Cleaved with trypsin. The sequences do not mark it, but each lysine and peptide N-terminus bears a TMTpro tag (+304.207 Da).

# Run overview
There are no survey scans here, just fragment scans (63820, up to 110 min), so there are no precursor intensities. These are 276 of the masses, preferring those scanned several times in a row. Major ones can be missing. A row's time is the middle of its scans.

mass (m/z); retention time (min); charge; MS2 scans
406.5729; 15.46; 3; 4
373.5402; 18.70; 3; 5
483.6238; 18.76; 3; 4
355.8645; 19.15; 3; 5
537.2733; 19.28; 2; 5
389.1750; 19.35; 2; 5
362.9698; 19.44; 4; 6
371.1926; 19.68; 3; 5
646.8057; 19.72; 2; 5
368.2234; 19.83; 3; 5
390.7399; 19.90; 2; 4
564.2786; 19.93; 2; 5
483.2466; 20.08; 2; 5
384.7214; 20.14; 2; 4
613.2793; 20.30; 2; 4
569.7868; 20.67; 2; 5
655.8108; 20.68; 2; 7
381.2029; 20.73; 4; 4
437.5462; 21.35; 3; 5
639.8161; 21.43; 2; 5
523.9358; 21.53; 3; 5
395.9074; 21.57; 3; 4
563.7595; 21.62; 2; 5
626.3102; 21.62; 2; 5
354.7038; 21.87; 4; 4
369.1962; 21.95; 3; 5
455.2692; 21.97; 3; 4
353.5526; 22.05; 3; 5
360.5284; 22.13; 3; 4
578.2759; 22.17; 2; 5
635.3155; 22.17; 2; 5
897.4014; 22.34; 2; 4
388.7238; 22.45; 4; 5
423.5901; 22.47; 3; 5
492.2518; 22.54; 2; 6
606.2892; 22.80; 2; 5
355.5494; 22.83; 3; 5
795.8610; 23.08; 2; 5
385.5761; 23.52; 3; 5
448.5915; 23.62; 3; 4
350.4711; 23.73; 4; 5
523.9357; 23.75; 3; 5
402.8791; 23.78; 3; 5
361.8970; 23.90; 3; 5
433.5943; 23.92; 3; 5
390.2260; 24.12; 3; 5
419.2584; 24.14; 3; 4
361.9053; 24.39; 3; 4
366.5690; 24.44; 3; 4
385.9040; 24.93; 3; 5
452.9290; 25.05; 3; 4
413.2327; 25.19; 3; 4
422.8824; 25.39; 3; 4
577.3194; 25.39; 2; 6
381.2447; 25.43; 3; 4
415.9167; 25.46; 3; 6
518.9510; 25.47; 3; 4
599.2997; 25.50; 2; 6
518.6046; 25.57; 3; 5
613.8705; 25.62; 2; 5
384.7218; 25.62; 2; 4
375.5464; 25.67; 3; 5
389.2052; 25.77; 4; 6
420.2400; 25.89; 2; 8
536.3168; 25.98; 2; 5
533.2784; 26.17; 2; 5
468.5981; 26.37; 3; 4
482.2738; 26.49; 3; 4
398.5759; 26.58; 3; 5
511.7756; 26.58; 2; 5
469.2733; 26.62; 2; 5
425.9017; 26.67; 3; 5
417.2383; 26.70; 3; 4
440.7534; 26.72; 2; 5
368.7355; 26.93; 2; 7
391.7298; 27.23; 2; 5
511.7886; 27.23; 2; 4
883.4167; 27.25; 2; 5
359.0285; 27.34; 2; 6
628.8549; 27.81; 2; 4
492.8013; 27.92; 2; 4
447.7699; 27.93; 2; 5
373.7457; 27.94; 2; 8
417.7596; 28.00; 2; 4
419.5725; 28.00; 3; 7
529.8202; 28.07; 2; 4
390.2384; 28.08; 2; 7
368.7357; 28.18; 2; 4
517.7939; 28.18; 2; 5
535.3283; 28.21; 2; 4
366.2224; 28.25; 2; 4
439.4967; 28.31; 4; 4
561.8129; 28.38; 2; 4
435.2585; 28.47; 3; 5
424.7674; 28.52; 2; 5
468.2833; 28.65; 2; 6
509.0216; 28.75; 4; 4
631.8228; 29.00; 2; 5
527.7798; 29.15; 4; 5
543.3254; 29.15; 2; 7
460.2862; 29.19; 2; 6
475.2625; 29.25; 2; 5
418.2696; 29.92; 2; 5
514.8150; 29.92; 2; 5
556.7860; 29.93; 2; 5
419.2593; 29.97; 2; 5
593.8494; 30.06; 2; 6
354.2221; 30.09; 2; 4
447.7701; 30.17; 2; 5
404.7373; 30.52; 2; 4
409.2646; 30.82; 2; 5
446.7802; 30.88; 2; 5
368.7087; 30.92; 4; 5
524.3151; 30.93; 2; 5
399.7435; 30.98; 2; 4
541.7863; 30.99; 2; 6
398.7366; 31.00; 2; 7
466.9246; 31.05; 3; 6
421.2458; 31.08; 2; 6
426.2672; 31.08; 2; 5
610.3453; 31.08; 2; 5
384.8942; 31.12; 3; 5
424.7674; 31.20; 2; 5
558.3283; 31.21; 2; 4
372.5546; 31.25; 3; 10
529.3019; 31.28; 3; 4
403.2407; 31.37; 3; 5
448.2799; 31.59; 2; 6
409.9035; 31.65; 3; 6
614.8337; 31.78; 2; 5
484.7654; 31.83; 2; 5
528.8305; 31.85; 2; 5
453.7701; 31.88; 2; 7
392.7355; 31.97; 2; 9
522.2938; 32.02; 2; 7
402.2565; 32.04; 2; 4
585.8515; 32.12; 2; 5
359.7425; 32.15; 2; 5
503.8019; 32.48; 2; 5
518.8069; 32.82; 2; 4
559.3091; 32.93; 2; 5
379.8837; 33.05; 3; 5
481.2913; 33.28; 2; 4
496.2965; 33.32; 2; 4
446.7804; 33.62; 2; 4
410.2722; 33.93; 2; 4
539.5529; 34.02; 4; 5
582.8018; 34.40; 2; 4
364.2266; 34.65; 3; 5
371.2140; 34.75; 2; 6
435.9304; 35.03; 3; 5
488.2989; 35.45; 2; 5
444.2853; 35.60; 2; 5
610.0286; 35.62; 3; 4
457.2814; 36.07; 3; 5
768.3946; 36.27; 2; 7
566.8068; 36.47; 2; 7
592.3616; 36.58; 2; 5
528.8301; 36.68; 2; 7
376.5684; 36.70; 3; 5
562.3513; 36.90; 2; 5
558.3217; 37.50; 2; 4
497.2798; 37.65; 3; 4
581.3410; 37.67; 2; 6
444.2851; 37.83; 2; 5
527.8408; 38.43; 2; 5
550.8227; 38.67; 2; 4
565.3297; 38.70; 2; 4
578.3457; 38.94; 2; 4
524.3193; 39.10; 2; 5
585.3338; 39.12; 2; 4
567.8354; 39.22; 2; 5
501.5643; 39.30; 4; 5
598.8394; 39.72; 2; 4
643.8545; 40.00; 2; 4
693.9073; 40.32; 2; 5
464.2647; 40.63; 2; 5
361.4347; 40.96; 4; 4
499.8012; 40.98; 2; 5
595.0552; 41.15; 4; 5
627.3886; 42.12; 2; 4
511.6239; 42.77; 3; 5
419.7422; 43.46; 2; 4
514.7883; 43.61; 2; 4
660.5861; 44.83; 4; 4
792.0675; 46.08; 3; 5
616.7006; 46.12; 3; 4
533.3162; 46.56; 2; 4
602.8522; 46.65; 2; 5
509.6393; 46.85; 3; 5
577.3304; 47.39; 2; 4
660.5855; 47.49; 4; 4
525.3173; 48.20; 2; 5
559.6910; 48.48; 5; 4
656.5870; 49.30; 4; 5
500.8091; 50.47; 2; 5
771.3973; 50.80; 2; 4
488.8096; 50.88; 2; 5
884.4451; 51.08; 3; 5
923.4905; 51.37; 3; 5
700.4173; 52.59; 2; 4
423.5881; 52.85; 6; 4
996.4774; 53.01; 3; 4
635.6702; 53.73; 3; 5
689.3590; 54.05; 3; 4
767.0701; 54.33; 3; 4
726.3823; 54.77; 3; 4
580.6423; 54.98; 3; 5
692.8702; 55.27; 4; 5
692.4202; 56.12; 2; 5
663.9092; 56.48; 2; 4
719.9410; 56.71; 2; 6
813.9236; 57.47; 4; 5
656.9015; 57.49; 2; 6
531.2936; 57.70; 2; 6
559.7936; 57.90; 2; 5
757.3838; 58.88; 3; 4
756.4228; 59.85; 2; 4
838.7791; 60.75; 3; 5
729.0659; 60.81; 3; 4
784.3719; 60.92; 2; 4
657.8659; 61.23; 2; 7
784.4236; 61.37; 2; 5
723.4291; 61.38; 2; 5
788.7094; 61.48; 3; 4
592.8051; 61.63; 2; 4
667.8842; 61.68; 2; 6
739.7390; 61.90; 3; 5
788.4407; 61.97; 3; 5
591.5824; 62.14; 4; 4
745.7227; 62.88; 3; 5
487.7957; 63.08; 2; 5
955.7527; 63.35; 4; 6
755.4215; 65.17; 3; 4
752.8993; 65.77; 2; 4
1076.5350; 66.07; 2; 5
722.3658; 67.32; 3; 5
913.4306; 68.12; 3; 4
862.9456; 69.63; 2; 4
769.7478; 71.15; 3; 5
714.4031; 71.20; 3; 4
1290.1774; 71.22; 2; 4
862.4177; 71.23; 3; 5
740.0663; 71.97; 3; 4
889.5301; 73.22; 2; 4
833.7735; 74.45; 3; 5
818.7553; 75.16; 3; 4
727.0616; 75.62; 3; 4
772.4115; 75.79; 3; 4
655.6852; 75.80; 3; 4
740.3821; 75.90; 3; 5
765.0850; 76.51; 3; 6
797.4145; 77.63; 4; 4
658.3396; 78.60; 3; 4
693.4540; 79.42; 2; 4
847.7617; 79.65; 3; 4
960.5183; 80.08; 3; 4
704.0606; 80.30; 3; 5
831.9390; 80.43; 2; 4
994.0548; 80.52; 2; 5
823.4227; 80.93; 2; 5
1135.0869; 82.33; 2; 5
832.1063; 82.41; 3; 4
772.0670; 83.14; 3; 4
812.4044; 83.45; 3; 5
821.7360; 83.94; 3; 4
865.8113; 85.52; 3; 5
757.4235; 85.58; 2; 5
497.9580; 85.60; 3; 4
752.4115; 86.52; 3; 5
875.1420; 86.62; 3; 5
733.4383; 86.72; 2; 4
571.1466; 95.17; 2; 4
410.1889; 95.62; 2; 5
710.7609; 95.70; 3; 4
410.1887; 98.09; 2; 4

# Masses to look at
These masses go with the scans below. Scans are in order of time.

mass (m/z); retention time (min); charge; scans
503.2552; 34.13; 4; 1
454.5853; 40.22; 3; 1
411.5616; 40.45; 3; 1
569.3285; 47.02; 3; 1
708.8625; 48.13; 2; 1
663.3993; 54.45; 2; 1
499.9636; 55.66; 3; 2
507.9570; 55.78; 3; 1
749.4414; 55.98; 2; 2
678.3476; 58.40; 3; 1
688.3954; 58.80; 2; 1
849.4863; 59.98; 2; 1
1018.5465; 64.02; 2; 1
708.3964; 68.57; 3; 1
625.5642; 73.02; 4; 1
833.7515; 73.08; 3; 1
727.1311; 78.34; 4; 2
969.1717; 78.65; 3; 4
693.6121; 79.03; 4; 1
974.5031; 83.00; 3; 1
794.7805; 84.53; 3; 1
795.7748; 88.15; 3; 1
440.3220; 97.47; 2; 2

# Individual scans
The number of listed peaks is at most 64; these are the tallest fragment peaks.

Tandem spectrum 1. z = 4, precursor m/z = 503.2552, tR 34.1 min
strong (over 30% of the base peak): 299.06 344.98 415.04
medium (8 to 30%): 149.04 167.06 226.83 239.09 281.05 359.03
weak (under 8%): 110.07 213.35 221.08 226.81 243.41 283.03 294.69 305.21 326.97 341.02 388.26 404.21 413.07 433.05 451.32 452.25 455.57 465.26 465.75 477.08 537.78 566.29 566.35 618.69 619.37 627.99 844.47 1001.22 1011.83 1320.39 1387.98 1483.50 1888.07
Leading candidate: M[Oxidation]NFSHGSPEDHK (prob. 90%)
Annotation: 110.07 (immonium H), 294.69 (y2²⁺), 305.21 (cleaved tag), 404.21 (y8³⁺), 451.32 (y1), 452.25 (b1), 465.26 (y5²⁺), 566.29 (b2)

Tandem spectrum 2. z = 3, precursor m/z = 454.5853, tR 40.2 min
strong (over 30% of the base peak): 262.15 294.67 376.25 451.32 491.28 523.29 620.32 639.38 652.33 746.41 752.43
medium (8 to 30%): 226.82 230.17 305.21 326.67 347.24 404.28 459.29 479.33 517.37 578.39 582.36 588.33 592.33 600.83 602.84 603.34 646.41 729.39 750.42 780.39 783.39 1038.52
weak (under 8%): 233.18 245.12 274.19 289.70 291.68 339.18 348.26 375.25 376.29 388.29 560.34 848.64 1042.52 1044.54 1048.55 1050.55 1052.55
Leading candidate: AM[Oxidation]EAGMK (prob. 99%)
Annotation: 291.68 (y2²⁺), 305.21 (cleaved tag), 348.26 (a1), 376.25 (b1), 451.32 (y1), 459.29 (b2-CH4SO), 523.29 (b2), 582.36 (y2), 588.33 (b3-CH4SO), 639.38 (y3), 652.33 (b3), 780.39 (b5)

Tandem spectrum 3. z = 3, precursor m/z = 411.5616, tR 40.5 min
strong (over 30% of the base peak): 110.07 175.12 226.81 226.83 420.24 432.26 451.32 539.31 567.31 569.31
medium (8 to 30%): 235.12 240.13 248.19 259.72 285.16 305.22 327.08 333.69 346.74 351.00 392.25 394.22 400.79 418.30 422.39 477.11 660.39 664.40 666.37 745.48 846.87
Leading candidate: DFPHSVAR (prob. 90%)
Annotation: 110.07 (immonium H), 175.12 (y1), 235.12 (int PH), 285.16 (y5²⁺), 305.22 (cleaved tag), 333.69 (y6²⁺), 392.25 (a1), 420.24 (b1), 432.26 (y4), 539.31 (a2), 567.31 (b2), 569.31 (y5), 666.37 (y6)

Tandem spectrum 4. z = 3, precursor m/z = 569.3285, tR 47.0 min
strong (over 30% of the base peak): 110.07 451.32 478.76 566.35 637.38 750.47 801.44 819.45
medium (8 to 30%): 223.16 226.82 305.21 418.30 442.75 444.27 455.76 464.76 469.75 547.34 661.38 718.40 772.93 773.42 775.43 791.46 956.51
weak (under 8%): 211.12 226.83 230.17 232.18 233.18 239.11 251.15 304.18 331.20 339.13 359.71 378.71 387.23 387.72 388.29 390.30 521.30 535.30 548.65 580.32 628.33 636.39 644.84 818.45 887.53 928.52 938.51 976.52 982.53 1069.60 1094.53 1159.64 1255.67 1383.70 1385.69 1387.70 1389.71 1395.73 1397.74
Leading candidate: IENGTHIADK (prob. 99%)
Annotation: 110.07 (immonium H), 211.12 (int TH-CO), 223.16 (int HI-CO), 239.11 (int TH), 251.15 (int HI), 305.21 (cleaved tag), 390.30 (a1), 418.30 (b1), 444.27 (y5²⁺), 451.32 (y1), 469.75 (b6-H2O²⁺), 478.76 (b6²⁺), 535.30 (b7²⁺), 547.34 (b2), 566.35 (y2), 580.32 (y8²⁺), 628.33 (b9²⁺), 637.38 (y3), 644.84 (y9²⁺), 661.38 (b3), 718.40 (b4), 750.47 (y4), 791.46 (a5), 801.44 (b5-H2O), 819.45 (b5), 887.53 (y5), 928.52 (a6), 938.51 (b6-H2O), 956.51 (b6), 1069.60 (b7), 1159.64 (y8), 1255.67 (b9)

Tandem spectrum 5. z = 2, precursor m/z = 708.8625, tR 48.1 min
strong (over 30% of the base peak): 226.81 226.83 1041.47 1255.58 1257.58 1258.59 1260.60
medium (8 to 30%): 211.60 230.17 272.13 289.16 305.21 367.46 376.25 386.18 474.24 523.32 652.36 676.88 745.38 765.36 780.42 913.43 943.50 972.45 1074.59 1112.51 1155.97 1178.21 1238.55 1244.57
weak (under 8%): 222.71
Leading candidate: AFEQYANNR (prob. 99%)
Annotation: 272.13 (y2-NH3), 289.16 (y2), 305.21 (cleaved tag), 376.25 (b1), 386.18 (y3-NH3), 474.24 (y4), 523.32 (b2), 652.36 (b3), 765.36 (y6), 780.42 (b4), 1041.47 (y8)

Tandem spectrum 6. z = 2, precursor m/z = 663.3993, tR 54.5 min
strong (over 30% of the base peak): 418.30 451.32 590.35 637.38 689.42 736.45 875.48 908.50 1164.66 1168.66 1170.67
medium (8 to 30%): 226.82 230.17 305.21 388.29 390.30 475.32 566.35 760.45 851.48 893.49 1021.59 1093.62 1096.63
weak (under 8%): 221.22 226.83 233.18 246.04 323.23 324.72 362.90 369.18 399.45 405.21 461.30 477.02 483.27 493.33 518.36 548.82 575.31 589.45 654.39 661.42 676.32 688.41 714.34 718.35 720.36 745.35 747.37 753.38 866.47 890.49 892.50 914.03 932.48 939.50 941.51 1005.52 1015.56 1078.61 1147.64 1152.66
Leading candidate: IGDVADK (prob. 99%)
Annotation: 305.21 (cleaved tag), 390.30 (a1), 418.30 (b1), 451.32 (y1), 475.32 (b2), 566.35 (y2), 590.35 (b3), 637.38 (y3), 654.39 (parent-H2O²⁺), 661.42 (a4), 689.42 (b4), 736.45 (y4), 760.45 (b5), 851.48 (y5), 875.48 (b6), 890.49 (y6-H2O), 908.50 (y6)

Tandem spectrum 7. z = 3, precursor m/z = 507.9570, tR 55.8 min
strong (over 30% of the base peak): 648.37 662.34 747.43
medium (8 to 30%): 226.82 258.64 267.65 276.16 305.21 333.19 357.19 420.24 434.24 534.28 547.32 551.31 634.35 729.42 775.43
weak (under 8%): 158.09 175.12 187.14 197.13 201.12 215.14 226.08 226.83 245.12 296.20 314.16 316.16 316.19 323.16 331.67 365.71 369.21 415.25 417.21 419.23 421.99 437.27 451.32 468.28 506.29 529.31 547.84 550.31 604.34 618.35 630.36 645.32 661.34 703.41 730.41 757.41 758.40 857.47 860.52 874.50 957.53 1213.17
Leading candidate: DNQIVTLTASR (prob. 99%)
Annotation: 158.09 (y1-NH3), 175.12 (y1), 187.14 (int TL-CO), 197.13 (int TL-H2O), 201.12 (int VT), 215.14 (int TL), 245.12 (y2-NH3), 305.21 (cleaved tag), 316.16 (y3-NH3), 316.19 (int TLT), 333.19 (y3), 365.71 (y7-NH3²⁺), 415.25 (int VTLT), 417.21 (y4-NH3), 420.24 (b1), 434.24 (y4), 506.29 (a2), 529.31 (y5-H2O), 534.28 (b2), 547.32 (y5), 630.36 (y6-H2O), 634.35 (a3), 645.32 (b3-NH3), 648.37 (y6), 662.34 (b3), 729.42 (y7-H2O), 730.41 (y7-NH3), 747.43 (y7), 757.41 (b4-H2O), 758.40 (b4-NH3), 775.43 (b4), 857.47 (b5-NH3), 860.52 (y8), 874.50 (b5), 957.53 (b6-H2O)

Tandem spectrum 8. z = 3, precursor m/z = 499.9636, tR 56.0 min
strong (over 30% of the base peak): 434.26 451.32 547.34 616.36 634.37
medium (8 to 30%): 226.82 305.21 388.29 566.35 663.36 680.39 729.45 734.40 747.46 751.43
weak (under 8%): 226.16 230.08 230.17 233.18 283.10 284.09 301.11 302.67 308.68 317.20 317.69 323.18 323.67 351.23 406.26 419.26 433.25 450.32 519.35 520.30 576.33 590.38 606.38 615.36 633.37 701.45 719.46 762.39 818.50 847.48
Leading candidate: EISIANDK (prob. 99%)
Annotation: 226.16 (y1²⁺), 230.08 (int ND), 301.11 (int AND), 305.21 (cleaved tag), 406.26 (a1), 434.26 (b1), 451.32 (y1), 519.35 (a2), 547.34 (b2), 566.35 (y2), 606.38 (a3), 616.36 (b3-H2O), 634.37 (b3), 663.36 (y3-NH3), 680.39 (y3), 719.46 (a4), 729.45 (b4-H2O), 734.40 (y4-NH3), 747.46 (b4), 751.43 (y4), 818.50 (b5), 847.48 (y5-NH3)

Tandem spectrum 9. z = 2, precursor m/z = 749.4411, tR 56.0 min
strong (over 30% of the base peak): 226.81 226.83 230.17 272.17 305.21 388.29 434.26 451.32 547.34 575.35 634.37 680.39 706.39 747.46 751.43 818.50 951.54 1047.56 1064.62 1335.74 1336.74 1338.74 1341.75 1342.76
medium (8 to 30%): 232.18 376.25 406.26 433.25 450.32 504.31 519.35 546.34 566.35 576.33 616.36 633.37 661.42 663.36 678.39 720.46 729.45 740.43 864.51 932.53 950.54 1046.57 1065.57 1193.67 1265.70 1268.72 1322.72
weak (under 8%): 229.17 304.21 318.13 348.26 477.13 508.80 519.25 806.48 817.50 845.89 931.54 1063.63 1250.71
Same neutral mass as scan 8, in a different charge state and at about the same time. Shared peaks include that scan's b2, b3, b4, b5, y1, y2, y3 and y4.
Leading candidate: EISIANDK (prob. 99%)
Annotation: 305.21 (cleaved tag), 406.26 (a1), 434.26 (b1), 451.32 (y1), 519.35 (a2), 547.34 (b2), 566.35 (y2), 616.36 (b3-H2O), 634.37 (b3), 663.36 (y3-NH3), 680.39 (y3), 729.45 (b4-H2O), 740.43 (parent-H2O²⁺), 747.46 (b4), 751.43 (y4), 818.50 (b5), 864.51 (y5), 932.53 (b6), 951.54 (y6), 1047.56 (b7), 1064.62 (y7)

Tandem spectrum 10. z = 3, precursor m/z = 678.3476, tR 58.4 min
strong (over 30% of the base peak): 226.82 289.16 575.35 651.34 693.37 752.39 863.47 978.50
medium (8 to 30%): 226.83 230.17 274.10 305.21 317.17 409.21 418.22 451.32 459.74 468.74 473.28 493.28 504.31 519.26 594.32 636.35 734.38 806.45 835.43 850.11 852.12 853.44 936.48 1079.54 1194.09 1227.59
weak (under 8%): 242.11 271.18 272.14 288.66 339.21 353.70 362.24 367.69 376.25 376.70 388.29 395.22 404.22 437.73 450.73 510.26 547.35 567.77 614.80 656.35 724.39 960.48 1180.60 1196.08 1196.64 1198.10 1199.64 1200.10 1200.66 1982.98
Leading candidate: GMTGTTTTDGLGYGQIR (prob. 99%)
Annotation: 271.18 (y2-NH3), 274.10 (int TDG), 305.21 (cleaved tag), 362.24 (b1), 395.22 (y7-NH3²⁺), 473.28 (y4), 493.28 (b2), 594.32 (b3), 636.35 (y5), 651.34 (b4), 693.37 (y6), 724.39 (a5), 734.38 (b5-H2O), 752.39 (b5), 806.45 (y7), 835.43 (b6-H2O), 853.44 (b6), 863.47 (y8), 936.48 (b7-H2O), 960.48 (y9-H2O), 978.50 (y9), 1079.54 (y10), 1180.60 (y11), 1227.59 (b10)

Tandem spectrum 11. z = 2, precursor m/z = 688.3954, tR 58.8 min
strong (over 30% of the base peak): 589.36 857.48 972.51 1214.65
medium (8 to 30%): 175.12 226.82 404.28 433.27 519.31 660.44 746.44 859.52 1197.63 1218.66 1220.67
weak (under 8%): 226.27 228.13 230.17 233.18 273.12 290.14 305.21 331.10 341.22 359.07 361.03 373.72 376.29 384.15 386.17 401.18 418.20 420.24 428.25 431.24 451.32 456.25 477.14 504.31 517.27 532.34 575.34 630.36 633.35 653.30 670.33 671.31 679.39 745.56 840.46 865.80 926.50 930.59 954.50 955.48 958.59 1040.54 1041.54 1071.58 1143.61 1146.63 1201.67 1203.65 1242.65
Leading candidate: VN[Deamidated]GGLLVQDR (prob. 99%)
Annotation: 175.12 (y1), 228.13 (int VQ), 273.12 (y2-NH3), 290.14 (y2), 305.21 (cleaved tag), 341.22 (int LVQ), 376.29 (a1), 401.18 (y3-NH3), 404.28 (b1), 418.20 (y3), 420.24 (y8-H2O²⁺), 456.25 (int LVQD), 517.27 (y4), 519.31 (b2), 630.36 (y5), 633.35 (b4), 679.39 (parent-H2O²⁺), 746.44 (b5), 840.46 (y8-NH3), 857.48 (y8), 859.52 (b6), 930.59 (a7), 954.50 (y9-H2O), 955.48 (y9-NH3), 958.59 (b7), 972.51 (y9), 1201.67 (b9)

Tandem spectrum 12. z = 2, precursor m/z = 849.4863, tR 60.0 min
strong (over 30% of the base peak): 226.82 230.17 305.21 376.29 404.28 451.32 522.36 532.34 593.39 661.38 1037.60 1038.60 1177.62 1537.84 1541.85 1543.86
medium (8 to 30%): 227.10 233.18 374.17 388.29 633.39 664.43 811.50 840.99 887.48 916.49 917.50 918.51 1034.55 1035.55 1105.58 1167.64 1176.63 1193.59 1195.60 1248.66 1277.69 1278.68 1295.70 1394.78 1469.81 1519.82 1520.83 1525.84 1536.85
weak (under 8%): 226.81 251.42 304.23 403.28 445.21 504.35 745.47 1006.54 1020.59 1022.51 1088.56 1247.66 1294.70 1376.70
Leading candidate: VQQ[Deamidated]PEFAAAK (prob. 99%)
Annotation: 227.10 (int Q[Deamidated]P), 305.21 (cleaved tag), 374.17 (int PEF), 376.29 (a1), 404.28 (b1), 445.21 (int PEFA), 451.32 (y1), 504.35 (a2), 522.36 (y2), 532.34 (b2), 593.39 (y3), 633.39 (a3), 661.38 (b3), 664.43 (y4), 811.50 (y5), 887.48 (b5), 1034.55 (b6), 1037.60 (y7), 1088.56 (b7-NH3), 1105.58 (b7), 1176.63 (b8), 1247.66 (b9), 1294.70 (y9)

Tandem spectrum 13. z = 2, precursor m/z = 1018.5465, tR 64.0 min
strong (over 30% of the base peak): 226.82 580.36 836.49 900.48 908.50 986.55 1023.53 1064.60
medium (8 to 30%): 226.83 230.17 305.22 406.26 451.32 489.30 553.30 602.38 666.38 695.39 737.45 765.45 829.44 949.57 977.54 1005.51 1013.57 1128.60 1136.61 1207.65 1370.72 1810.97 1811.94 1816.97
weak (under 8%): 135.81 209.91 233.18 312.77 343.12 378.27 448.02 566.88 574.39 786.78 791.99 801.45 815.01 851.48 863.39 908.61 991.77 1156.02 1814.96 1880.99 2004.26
Leading candidate: TM[Oxidation]LYAIN[Deamidated]GGVDEK (prob. 99%)
Annotation: 305.22 (cleaved tag), 378.27 (a1), 406.26 (b1), 451.32 (y1), 489.30 (b2-CH4SO), 553.30 (b2), 580.36 (y2), 602.38 (b3-CH4SO), 666.38 (b3), 695.39 (y3), 765.45 (b4-CH4SO), 801.45 (a4), 829.44 (b4), 836.49 (b5-CH4SO), 851.48 (y5), 900.48 (b5), 908.50 (y6), 949.57 (b6-CH4SO), 986.55 (parent-CH4SO²⁺), 1005.51 (y7-H2O), 1013.57 (b6), 1023.53 (y7), 1064.60 (b7-CH4SO), 1128.60 (b7), 1136.61 (y8), 1207.65 (y9), 1370.72 (y10)

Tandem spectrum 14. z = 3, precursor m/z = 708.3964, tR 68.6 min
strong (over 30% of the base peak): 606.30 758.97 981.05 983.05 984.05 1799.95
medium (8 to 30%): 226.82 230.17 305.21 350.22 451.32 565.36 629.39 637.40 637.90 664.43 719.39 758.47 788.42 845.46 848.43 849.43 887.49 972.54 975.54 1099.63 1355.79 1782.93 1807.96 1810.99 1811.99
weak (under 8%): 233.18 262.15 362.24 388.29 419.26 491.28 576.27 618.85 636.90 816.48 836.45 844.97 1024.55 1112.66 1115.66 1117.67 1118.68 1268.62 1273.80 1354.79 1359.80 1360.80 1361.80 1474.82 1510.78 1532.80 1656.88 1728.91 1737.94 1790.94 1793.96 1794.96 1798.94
Leading candidate: GGPILLDEHVVIQGESR (prob. 90%)
Annotation: 262.15 (y2), 305.21 (cleaved tag), 362.24 (b1), 419.26 (b2), 576.27 (y5), 618.85 (b9²⁺), 629.39 (b4), 788.42 (y7), 887.49 (y8), 1024.55 (y9), 1099.63 (b8), 1268.62 (y11)
Probably mixed in: GEDIEPLRLEVNK [z=3] - 451.32 (y1), 491.28 (b2), 565.36 (y2), 606.30 (b3), 664.43 (y3), 719.39 (b4), 848.43 (b5)

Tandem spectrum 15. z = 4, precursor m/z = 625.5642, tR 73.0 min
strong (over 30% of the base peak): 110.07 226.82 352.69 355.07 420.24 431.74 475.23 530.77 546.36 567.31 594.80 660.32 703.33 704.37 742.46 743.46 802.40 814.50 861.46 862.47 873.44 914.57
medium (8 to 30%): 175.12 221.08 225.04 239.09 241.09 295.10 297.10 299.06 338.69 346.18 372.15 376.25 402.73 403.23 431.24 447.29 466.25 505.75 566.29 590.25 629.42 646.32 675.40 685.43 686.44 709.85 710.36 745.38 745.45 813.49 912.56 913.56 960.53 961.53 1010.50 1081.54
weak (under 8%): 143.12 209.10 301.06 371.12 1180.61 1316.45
Leading candidate: DFHINEAGMVAHAVLDENGR (prob. 99%)
Annotation: 110.07 (immonium H), 175.12 (y1), 209.10 (int AH), 346.18 (y3), 352.69 (b3²⁺), 372.15 (int NEAG), 420.24 (b1), 466.25 (b5²⁺), 475.23 (y4), 505.75 (y9²⁺), 530.77 (b6²⁺), 566.29 (b7²⁺), 567.31 (b2), 590.25 (y5), 594.80 (b8²⁺), 660.32 (b9²⁺), 703.33 (y6), 704.37 (b3), 709.85 (b10²⁺), 710.36 (b10²⁺ iso1), 745.38 (b11²⁺), 802.40 (y7), 873.44 (y8), 1010.50 (y9), 1081.54 (y10), 1180.61 (y11)

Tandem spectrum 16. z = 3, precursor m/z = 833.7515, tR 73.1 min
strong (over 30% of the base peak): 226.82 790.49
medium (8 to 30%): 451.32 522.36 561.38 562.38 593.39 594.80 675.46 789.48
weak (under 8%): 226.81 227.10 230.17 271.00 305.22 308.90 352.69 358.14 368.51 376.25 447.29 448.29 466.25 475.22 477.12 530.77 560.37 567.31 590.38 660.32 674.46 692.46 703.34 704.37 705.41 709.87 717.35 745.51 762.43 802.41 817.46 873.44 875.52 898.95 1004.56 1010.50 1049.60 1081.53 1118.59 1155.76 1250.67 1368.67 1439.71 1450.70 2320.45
The same neutral mass as scan 15, in a different charge state and at about the same time. Recurring here: that scan's b9²⁺, b10²⁺, y4, y6, y7, y8, y9 and y10.
Leading candidate: DFHINEAGMVAHAVLDENGR (prob. 99%)
Annotation: 305.22 (cleaved tag), 352.69 (b3²⁺), 466.25 (b5²⁺), 475.22 (y4), 530.77 (b6²⁺), 567.31 (b2), 594.80 (b8²⁺), 660.32 (b9²⁺), 703.34 (y6), 704.37 (b3), 709.87 (b10²⁺), 802.41 (y7), 817.46 (b4), 873.44 (y8), 898.95 (b14²⁺), 1010.50 (y9), 1081.53 (y10), 1368.67 (y13), 1439.71 (y14)
Probably mixed in: ATIDGLENMNSPEMVAAK [z=3] - 451.32 (y1), 522.36 (y2), 590.38 (b3), 593.39 (y3), 692.46 (y4), 705.41 (b4), 762.43 (b5), 875.52 (b6), 1004.56 (b7), 1049.60 (y7), 1118.59 (b8), 1250.67 (y9)

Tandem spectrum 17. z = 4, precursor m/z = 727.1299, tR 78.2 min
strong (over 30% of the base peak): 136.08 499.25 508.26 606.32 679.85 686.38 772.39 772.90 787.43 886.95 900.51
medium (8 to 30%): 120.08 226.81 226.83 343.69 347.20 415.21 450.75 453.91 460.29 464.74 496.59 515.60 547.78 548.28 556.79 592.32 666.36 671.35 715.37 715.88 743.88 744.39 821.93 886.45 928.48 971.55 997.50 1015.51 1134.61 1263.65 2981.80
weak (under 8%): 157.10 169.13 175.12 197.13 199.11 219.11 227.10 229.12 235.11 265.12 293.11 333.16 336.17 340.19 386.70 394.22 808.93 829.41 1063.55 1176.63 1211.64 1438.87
Leading candidate: NHDTGVSPVFAGGVEYAITPEIATR (prob. 99%)
Annotation: 120.08 (immonium F), 136.08 (immonium Y), 157.10 (int GV), 169.13 (int PV-CO), 175.12 (y1), 197.13 (int PV), 199.11 (int TP), 219.11 (int FA), 227.10 (int PE), 229.12 (int VE), 235.11 (int YA), 265.12 (int EY-CO), 293.11 (int EY), 333.16 (int FAGG), 336.17 (b3²⁺), 340.19 (int PEI), 343.69 (y6²⁺), 347.20 (y3), 386.70 (b4²⁺), 394.22 (y7²⁺), 415.21 (b5²⁺), 460.29 (y4), 464.74 (b6²⁺), 499.25 (b7-H2O²⁺), 508.26 (b7²⁺), 547.78 (b8-H2O²⁺), 548.28 (b8-H2O²⁺ iso1), 556.79 (b8²⁺), 606.32 (b9²⁺), 671.35 (b3), 679.85 (b10²⁺), 686.38 (y6), 715.37 (b11²⁺), 715.88 (b11²⁺ iso1), 743.88 (b12²⁺), 744.39 (b12²⁺ iso1), 772.39 (b4), 787.43 (y7), 821.93 (b14²⁺), 829.41 (b5), 886.45 (b15²⁺), 886.95 (b15²⁺ iso1), 900.51 (y8), 928.48 (b6), 971.55 (y9), 997.50 (b7-H2O), 1015.51 (b7), 1134.61 (y10), 1211.64 (b9), 1263.65 (y11)

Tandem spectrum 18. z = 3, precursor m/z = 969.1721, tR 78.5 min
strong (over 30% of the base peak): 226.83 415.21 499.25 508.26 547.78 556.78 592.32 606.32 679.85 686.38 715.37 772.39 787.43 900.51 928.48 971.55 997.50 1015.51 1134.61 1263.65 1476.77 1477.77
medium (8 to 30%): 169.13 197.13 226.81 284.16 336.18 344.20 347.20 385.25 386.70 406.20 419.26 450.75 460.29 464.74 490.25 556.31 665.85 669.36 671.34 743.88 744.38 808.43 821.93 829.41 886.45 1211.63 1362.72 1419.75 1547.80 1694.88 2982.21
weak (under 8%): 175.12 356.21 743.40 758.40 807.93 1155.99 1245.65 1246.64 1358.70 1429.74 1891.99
The same neutral mass as scan 17, in a different charge state and at about the same time. Shared peaks include scan 17's y3, y4, y6, y7, y8, y9, y10 and y11.
Leading candidate: NHDTGVSPVFAGGVEYAITPEIATR (prob. 99%)
Annotation: 169.13 (int PV-CO), 175.12 (y1), 197.13 (int PV), 284.16 (int VSP), 336.18 (b3²⁺), 344.20 (int PVF), 347.20 (y3), 386.70 (b4²⁺), 406.20 (b5-H2O²⁺), 415.21 (b5²⁺), 419.26 (b1), 460.29 (y4), 464.74 (b6²⁺), 499.25 (b7-H2O²⁺), 508.26 (b7²⁺), 547.78 (b8-H2O²⁺), 556.31 (b2), 556.78 (b8²⁺), 606.32 (b9²⁺), 669.36 (y6-NH3), 671.34 (b3), 679.85 (b10²⁺), 686.38 (y6), 715.37 (b11²⁺), 743.88 (b12²⁺), 744.38 (b12²⁺ iso1), 772.39 (b4), 787.43 (y7), 821.93 (b14²⁺), 829.41 (b5), 886.45 (b15²⁺), 900.51 (y8), 928.48 (b6), 971.55 (y9), 997.50 (b7-H2O), 1015.51 (b7), 1134.61 (y10), 1211.63 (b9), 1245.65 (y11-H2O), 1246.64 (y11-NH3), 1263.65 (y11), 1358.70 (b10), 1362.72 (y12), 1419.75 (y13), 1429.74 (b11), 1476.77 (y14), 1477.77 (y14 iso1), 1547.80 (y15), 1694.88 (y16)

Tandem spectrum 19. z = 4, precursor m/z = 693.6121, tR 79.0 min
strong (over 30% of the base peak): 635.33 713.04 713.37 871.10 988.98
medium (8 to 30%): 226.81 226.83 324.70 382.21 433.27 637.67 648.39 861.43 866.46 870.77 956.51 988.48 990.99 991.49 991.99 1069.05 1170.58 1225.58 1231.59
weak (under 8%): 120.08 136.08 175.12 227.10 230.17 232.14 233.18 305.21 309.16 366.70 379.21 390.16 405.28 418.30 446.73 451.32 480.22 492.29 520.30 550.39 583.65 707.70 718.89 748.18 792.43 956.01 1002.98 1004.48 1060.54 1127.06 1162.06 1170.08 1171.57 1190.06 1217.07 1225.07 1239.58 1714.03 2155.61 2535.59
Leading candidate: QSDPEYFFKEEDRLFGR (prob. 99%)
Annotation: 120.08 (immonium F), 136.08 (immonium Y), 175.12 (y1), 227.10 (int PE), 232.14 (y2), 305.21 (cleaved tag), 324.70 (y5²⁺), 379.21 (y3), 382.21 (y6²⁺), 390.16 (int PEY), 405.28 (a1), 433.27 (b1), 446.73 (y7²⁺), 492.29 (y4), 520.30 (b2), 635.33 (b3), 637.67 (y12³⁺), 648.39 (y5), 713.04 (y14³⁺), 713.37 (y14³⁺ iso1), 718.89 (y9-NH3²⁺), 792.43 (y10-NH3²⁺), 861.43 (b5), 956.01 (y12²⁺), 956.51 (y12²⁺ iso1), 1004.48 (y8-NH3), 1060.54 (y14-NH3²⁺), 1069.05 (y14²⁺), 1170.08 (y16²⁺), 1170.58 (y16²⁺ iso1), 1171.57 (b7)

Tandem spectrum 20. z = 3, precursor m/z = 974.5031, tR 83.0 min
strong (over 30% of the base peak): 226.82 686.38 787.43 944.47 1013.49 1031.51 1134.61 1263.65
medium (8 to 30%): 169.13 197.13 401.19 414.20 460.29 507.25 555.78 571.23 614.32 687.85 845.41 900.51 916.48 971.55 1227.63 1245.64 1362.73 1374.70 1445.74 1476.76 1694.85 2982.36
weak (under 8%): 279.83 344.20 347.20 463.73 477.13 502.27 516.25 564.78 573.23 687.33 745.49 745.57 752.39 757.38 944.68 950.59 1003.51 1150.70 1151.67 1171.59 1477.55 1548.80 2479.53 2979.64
Against scan 18, the neutral mass is about 15.99 Da heavier. Shared peaks include that scan's y6, y7, y8, y9, y10, y11, y12 and y14. Moved by the same mass, divided by the ion's charge: that scan's b5 to 845.41, b6 to 944.47, b7 to 1031.51, b7²⁺ to 516.25, b8²⁺ to 564.78.
Leading candidate: NH[Oxidation]DTGVSPVFAGGVEYAITPEIATR (prob. 70%) / other (prob. 30%)
Annotation: 169.13 (int PV-CO), 197.13 (int PV), 344.20 (int PVF), 347.20 (y3), 414.20 (b5-H2O²⁺), 460.29 (y4), 463.73 (b6-H2O²⁺), 507.25 (b7-H2O²⁺), 516.25 (b7²⁺), 555.78 (b8-H2O²⁺), 564.78 (b8²⁺), 614.32 (b9²⁺), 686.38 (y6), 687.85 (b10²⁺), 787.43 (y7), 845.41 (b5), 900.51 (y8), 916.48 (a6), 944.47 (b6), 971.55 (y9), 1003.51 (a7), 1013.49 (b7-H2O), 1031.51 (b7), 1134.61 (y10), 1227.63 (b9), 1245.64 (y11-H2O), 1263.65 (y11), 1362.73 (y12), 1374.70 (b10), 1445.74 (b11), 1476.76 (y14)

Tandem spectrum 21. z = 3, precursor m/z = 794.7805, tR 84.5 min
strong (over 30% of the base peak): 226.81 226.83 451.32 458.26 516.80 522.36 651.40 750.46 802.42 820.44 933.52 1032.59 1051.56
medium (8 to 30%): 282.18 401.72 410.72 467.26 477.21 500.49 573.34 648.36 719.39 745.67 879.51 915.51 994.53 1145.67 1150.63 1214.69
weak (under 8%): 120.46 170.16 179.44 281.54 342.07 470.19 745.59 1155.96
Leading candidate: VEDATLVLSVGDEVEAK (prob. 99%)
Annotation: 451.32 (y1), 522.36 (y2), 648.36 (b3), 651.40 (y3), 719.39 (b4), 750.46 (y4), 802.42 (b5-H2O), 820.44 (b5), 879.51 (y5), 915.51 (b6-H2O), 933.52 (b6), 994.53 (y6), 1032.59 (b7), 1051.56 (y7), 1145.67 (b8), 1150.63 (y8), 1214.69 (b9-H2O)

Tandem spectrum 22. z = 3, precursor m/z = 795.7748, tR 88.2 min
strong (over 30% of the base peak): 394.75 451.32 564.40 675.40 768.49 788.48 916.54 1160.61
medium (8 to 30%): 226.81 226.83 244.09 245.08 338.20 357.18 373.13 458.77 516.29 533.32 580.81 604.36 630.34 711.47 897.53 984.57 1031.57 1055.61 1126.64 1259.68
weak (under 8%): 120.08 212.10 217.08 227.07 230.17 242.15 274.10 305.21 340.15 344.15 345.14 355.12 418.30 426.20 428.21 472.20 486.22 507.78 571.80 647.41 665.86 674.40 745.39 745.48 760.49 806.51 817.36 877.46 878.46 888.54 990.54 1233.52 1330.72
Leading candidate: LDAALQDEVAASEGFLK (prob. 99%)
Annotation: 120.08 (immonium F), 217.08 (int SE), 227.07 (int DE-H2O), 242.15 (int LQ), 244.09 (int QD), 245.08 (int DE), 274.10 (int SEG), 305.21 (cleaved tag), 344.15 (int DEV), 345.14 (int ASEG), 355.12 (int QDE-H2O), 357.18 (int LQD), 373.13 (int QDE), 418.30 (b1), 428.21 (int ALQD), 451.32 (y1), 472.20 (int QDEV), 486.22 (int LQDE), 533.32 (b2), 564.40 (y2), 604.36 (b3), 647.41 (a4), 675.40 (b4), 711.47 (y3), 760.49 (a5), 768.49 (y4), 788.48 (b5), 888.54 (a6), 897.53 (y5), 916.54 (b6), 984.57 (y6), 1031.57 (b7), 1055.61 (y7), 1126.64 (y8), 1160.61 (b8), 1259.68 (b9), 1330.72 (b10)

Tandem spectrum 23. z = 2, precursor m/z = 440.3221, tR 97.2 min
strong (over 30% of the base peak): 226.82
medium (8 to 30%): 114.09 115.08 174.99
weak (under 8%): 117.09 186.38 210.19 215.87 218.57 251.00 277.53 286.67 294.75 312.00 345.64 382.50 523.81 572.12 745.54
Leading candidate: unassigned

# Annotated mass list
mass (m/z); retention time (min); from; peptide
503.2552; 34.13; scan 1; M[Oxidation]NFSHGSPEDHK
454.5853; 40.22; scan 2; AM[Oxidation]EAGMK
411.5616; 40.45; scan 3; DFPHSVAR
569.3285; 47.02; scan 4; IENGTHIADK
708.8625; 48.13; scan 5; AFEQYANNR
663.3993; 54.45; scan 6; IGDVADK
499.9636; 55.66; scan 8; EISIANDK
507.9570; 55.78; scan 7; DNQIVTLTASR
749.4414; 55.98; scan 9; EISIANDK
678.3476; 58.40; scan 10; GMTGTTTTDGLGYGQIR
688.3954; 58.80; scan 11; VN[Deamidated]GGLLVQDR
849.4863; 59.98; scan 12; VQQ[Deamidated]PEFAAAK
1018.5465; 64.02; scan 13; TM[Oxidation]LYAIN[Deamidated]GGVDEK
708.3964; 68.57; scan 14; GGPILLDEHVVIQGESR
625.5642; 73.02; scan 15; DFHINEAGMVAHAVLDENGR
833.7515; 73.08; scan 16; DFHINEAGMVAHAVLDENGR
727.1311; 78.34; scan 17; NHDTGVSPVFAGGVEYAITPEIATR
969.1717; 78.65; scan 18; NHDTGVSPVFAGGVEYAITPEIATR
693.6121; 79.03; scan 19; QSDPEYFFKEEDRLFGR
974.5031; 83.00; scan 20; NH[Oxidation]DTGVSPVFAGGVEYAITPEIATR (uncertain)
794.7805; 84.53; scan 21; VEDATLVLSVGDEVEAK
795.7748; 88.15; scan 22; LDAALQDEVAASEGFLK
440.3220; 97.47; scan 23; not assigned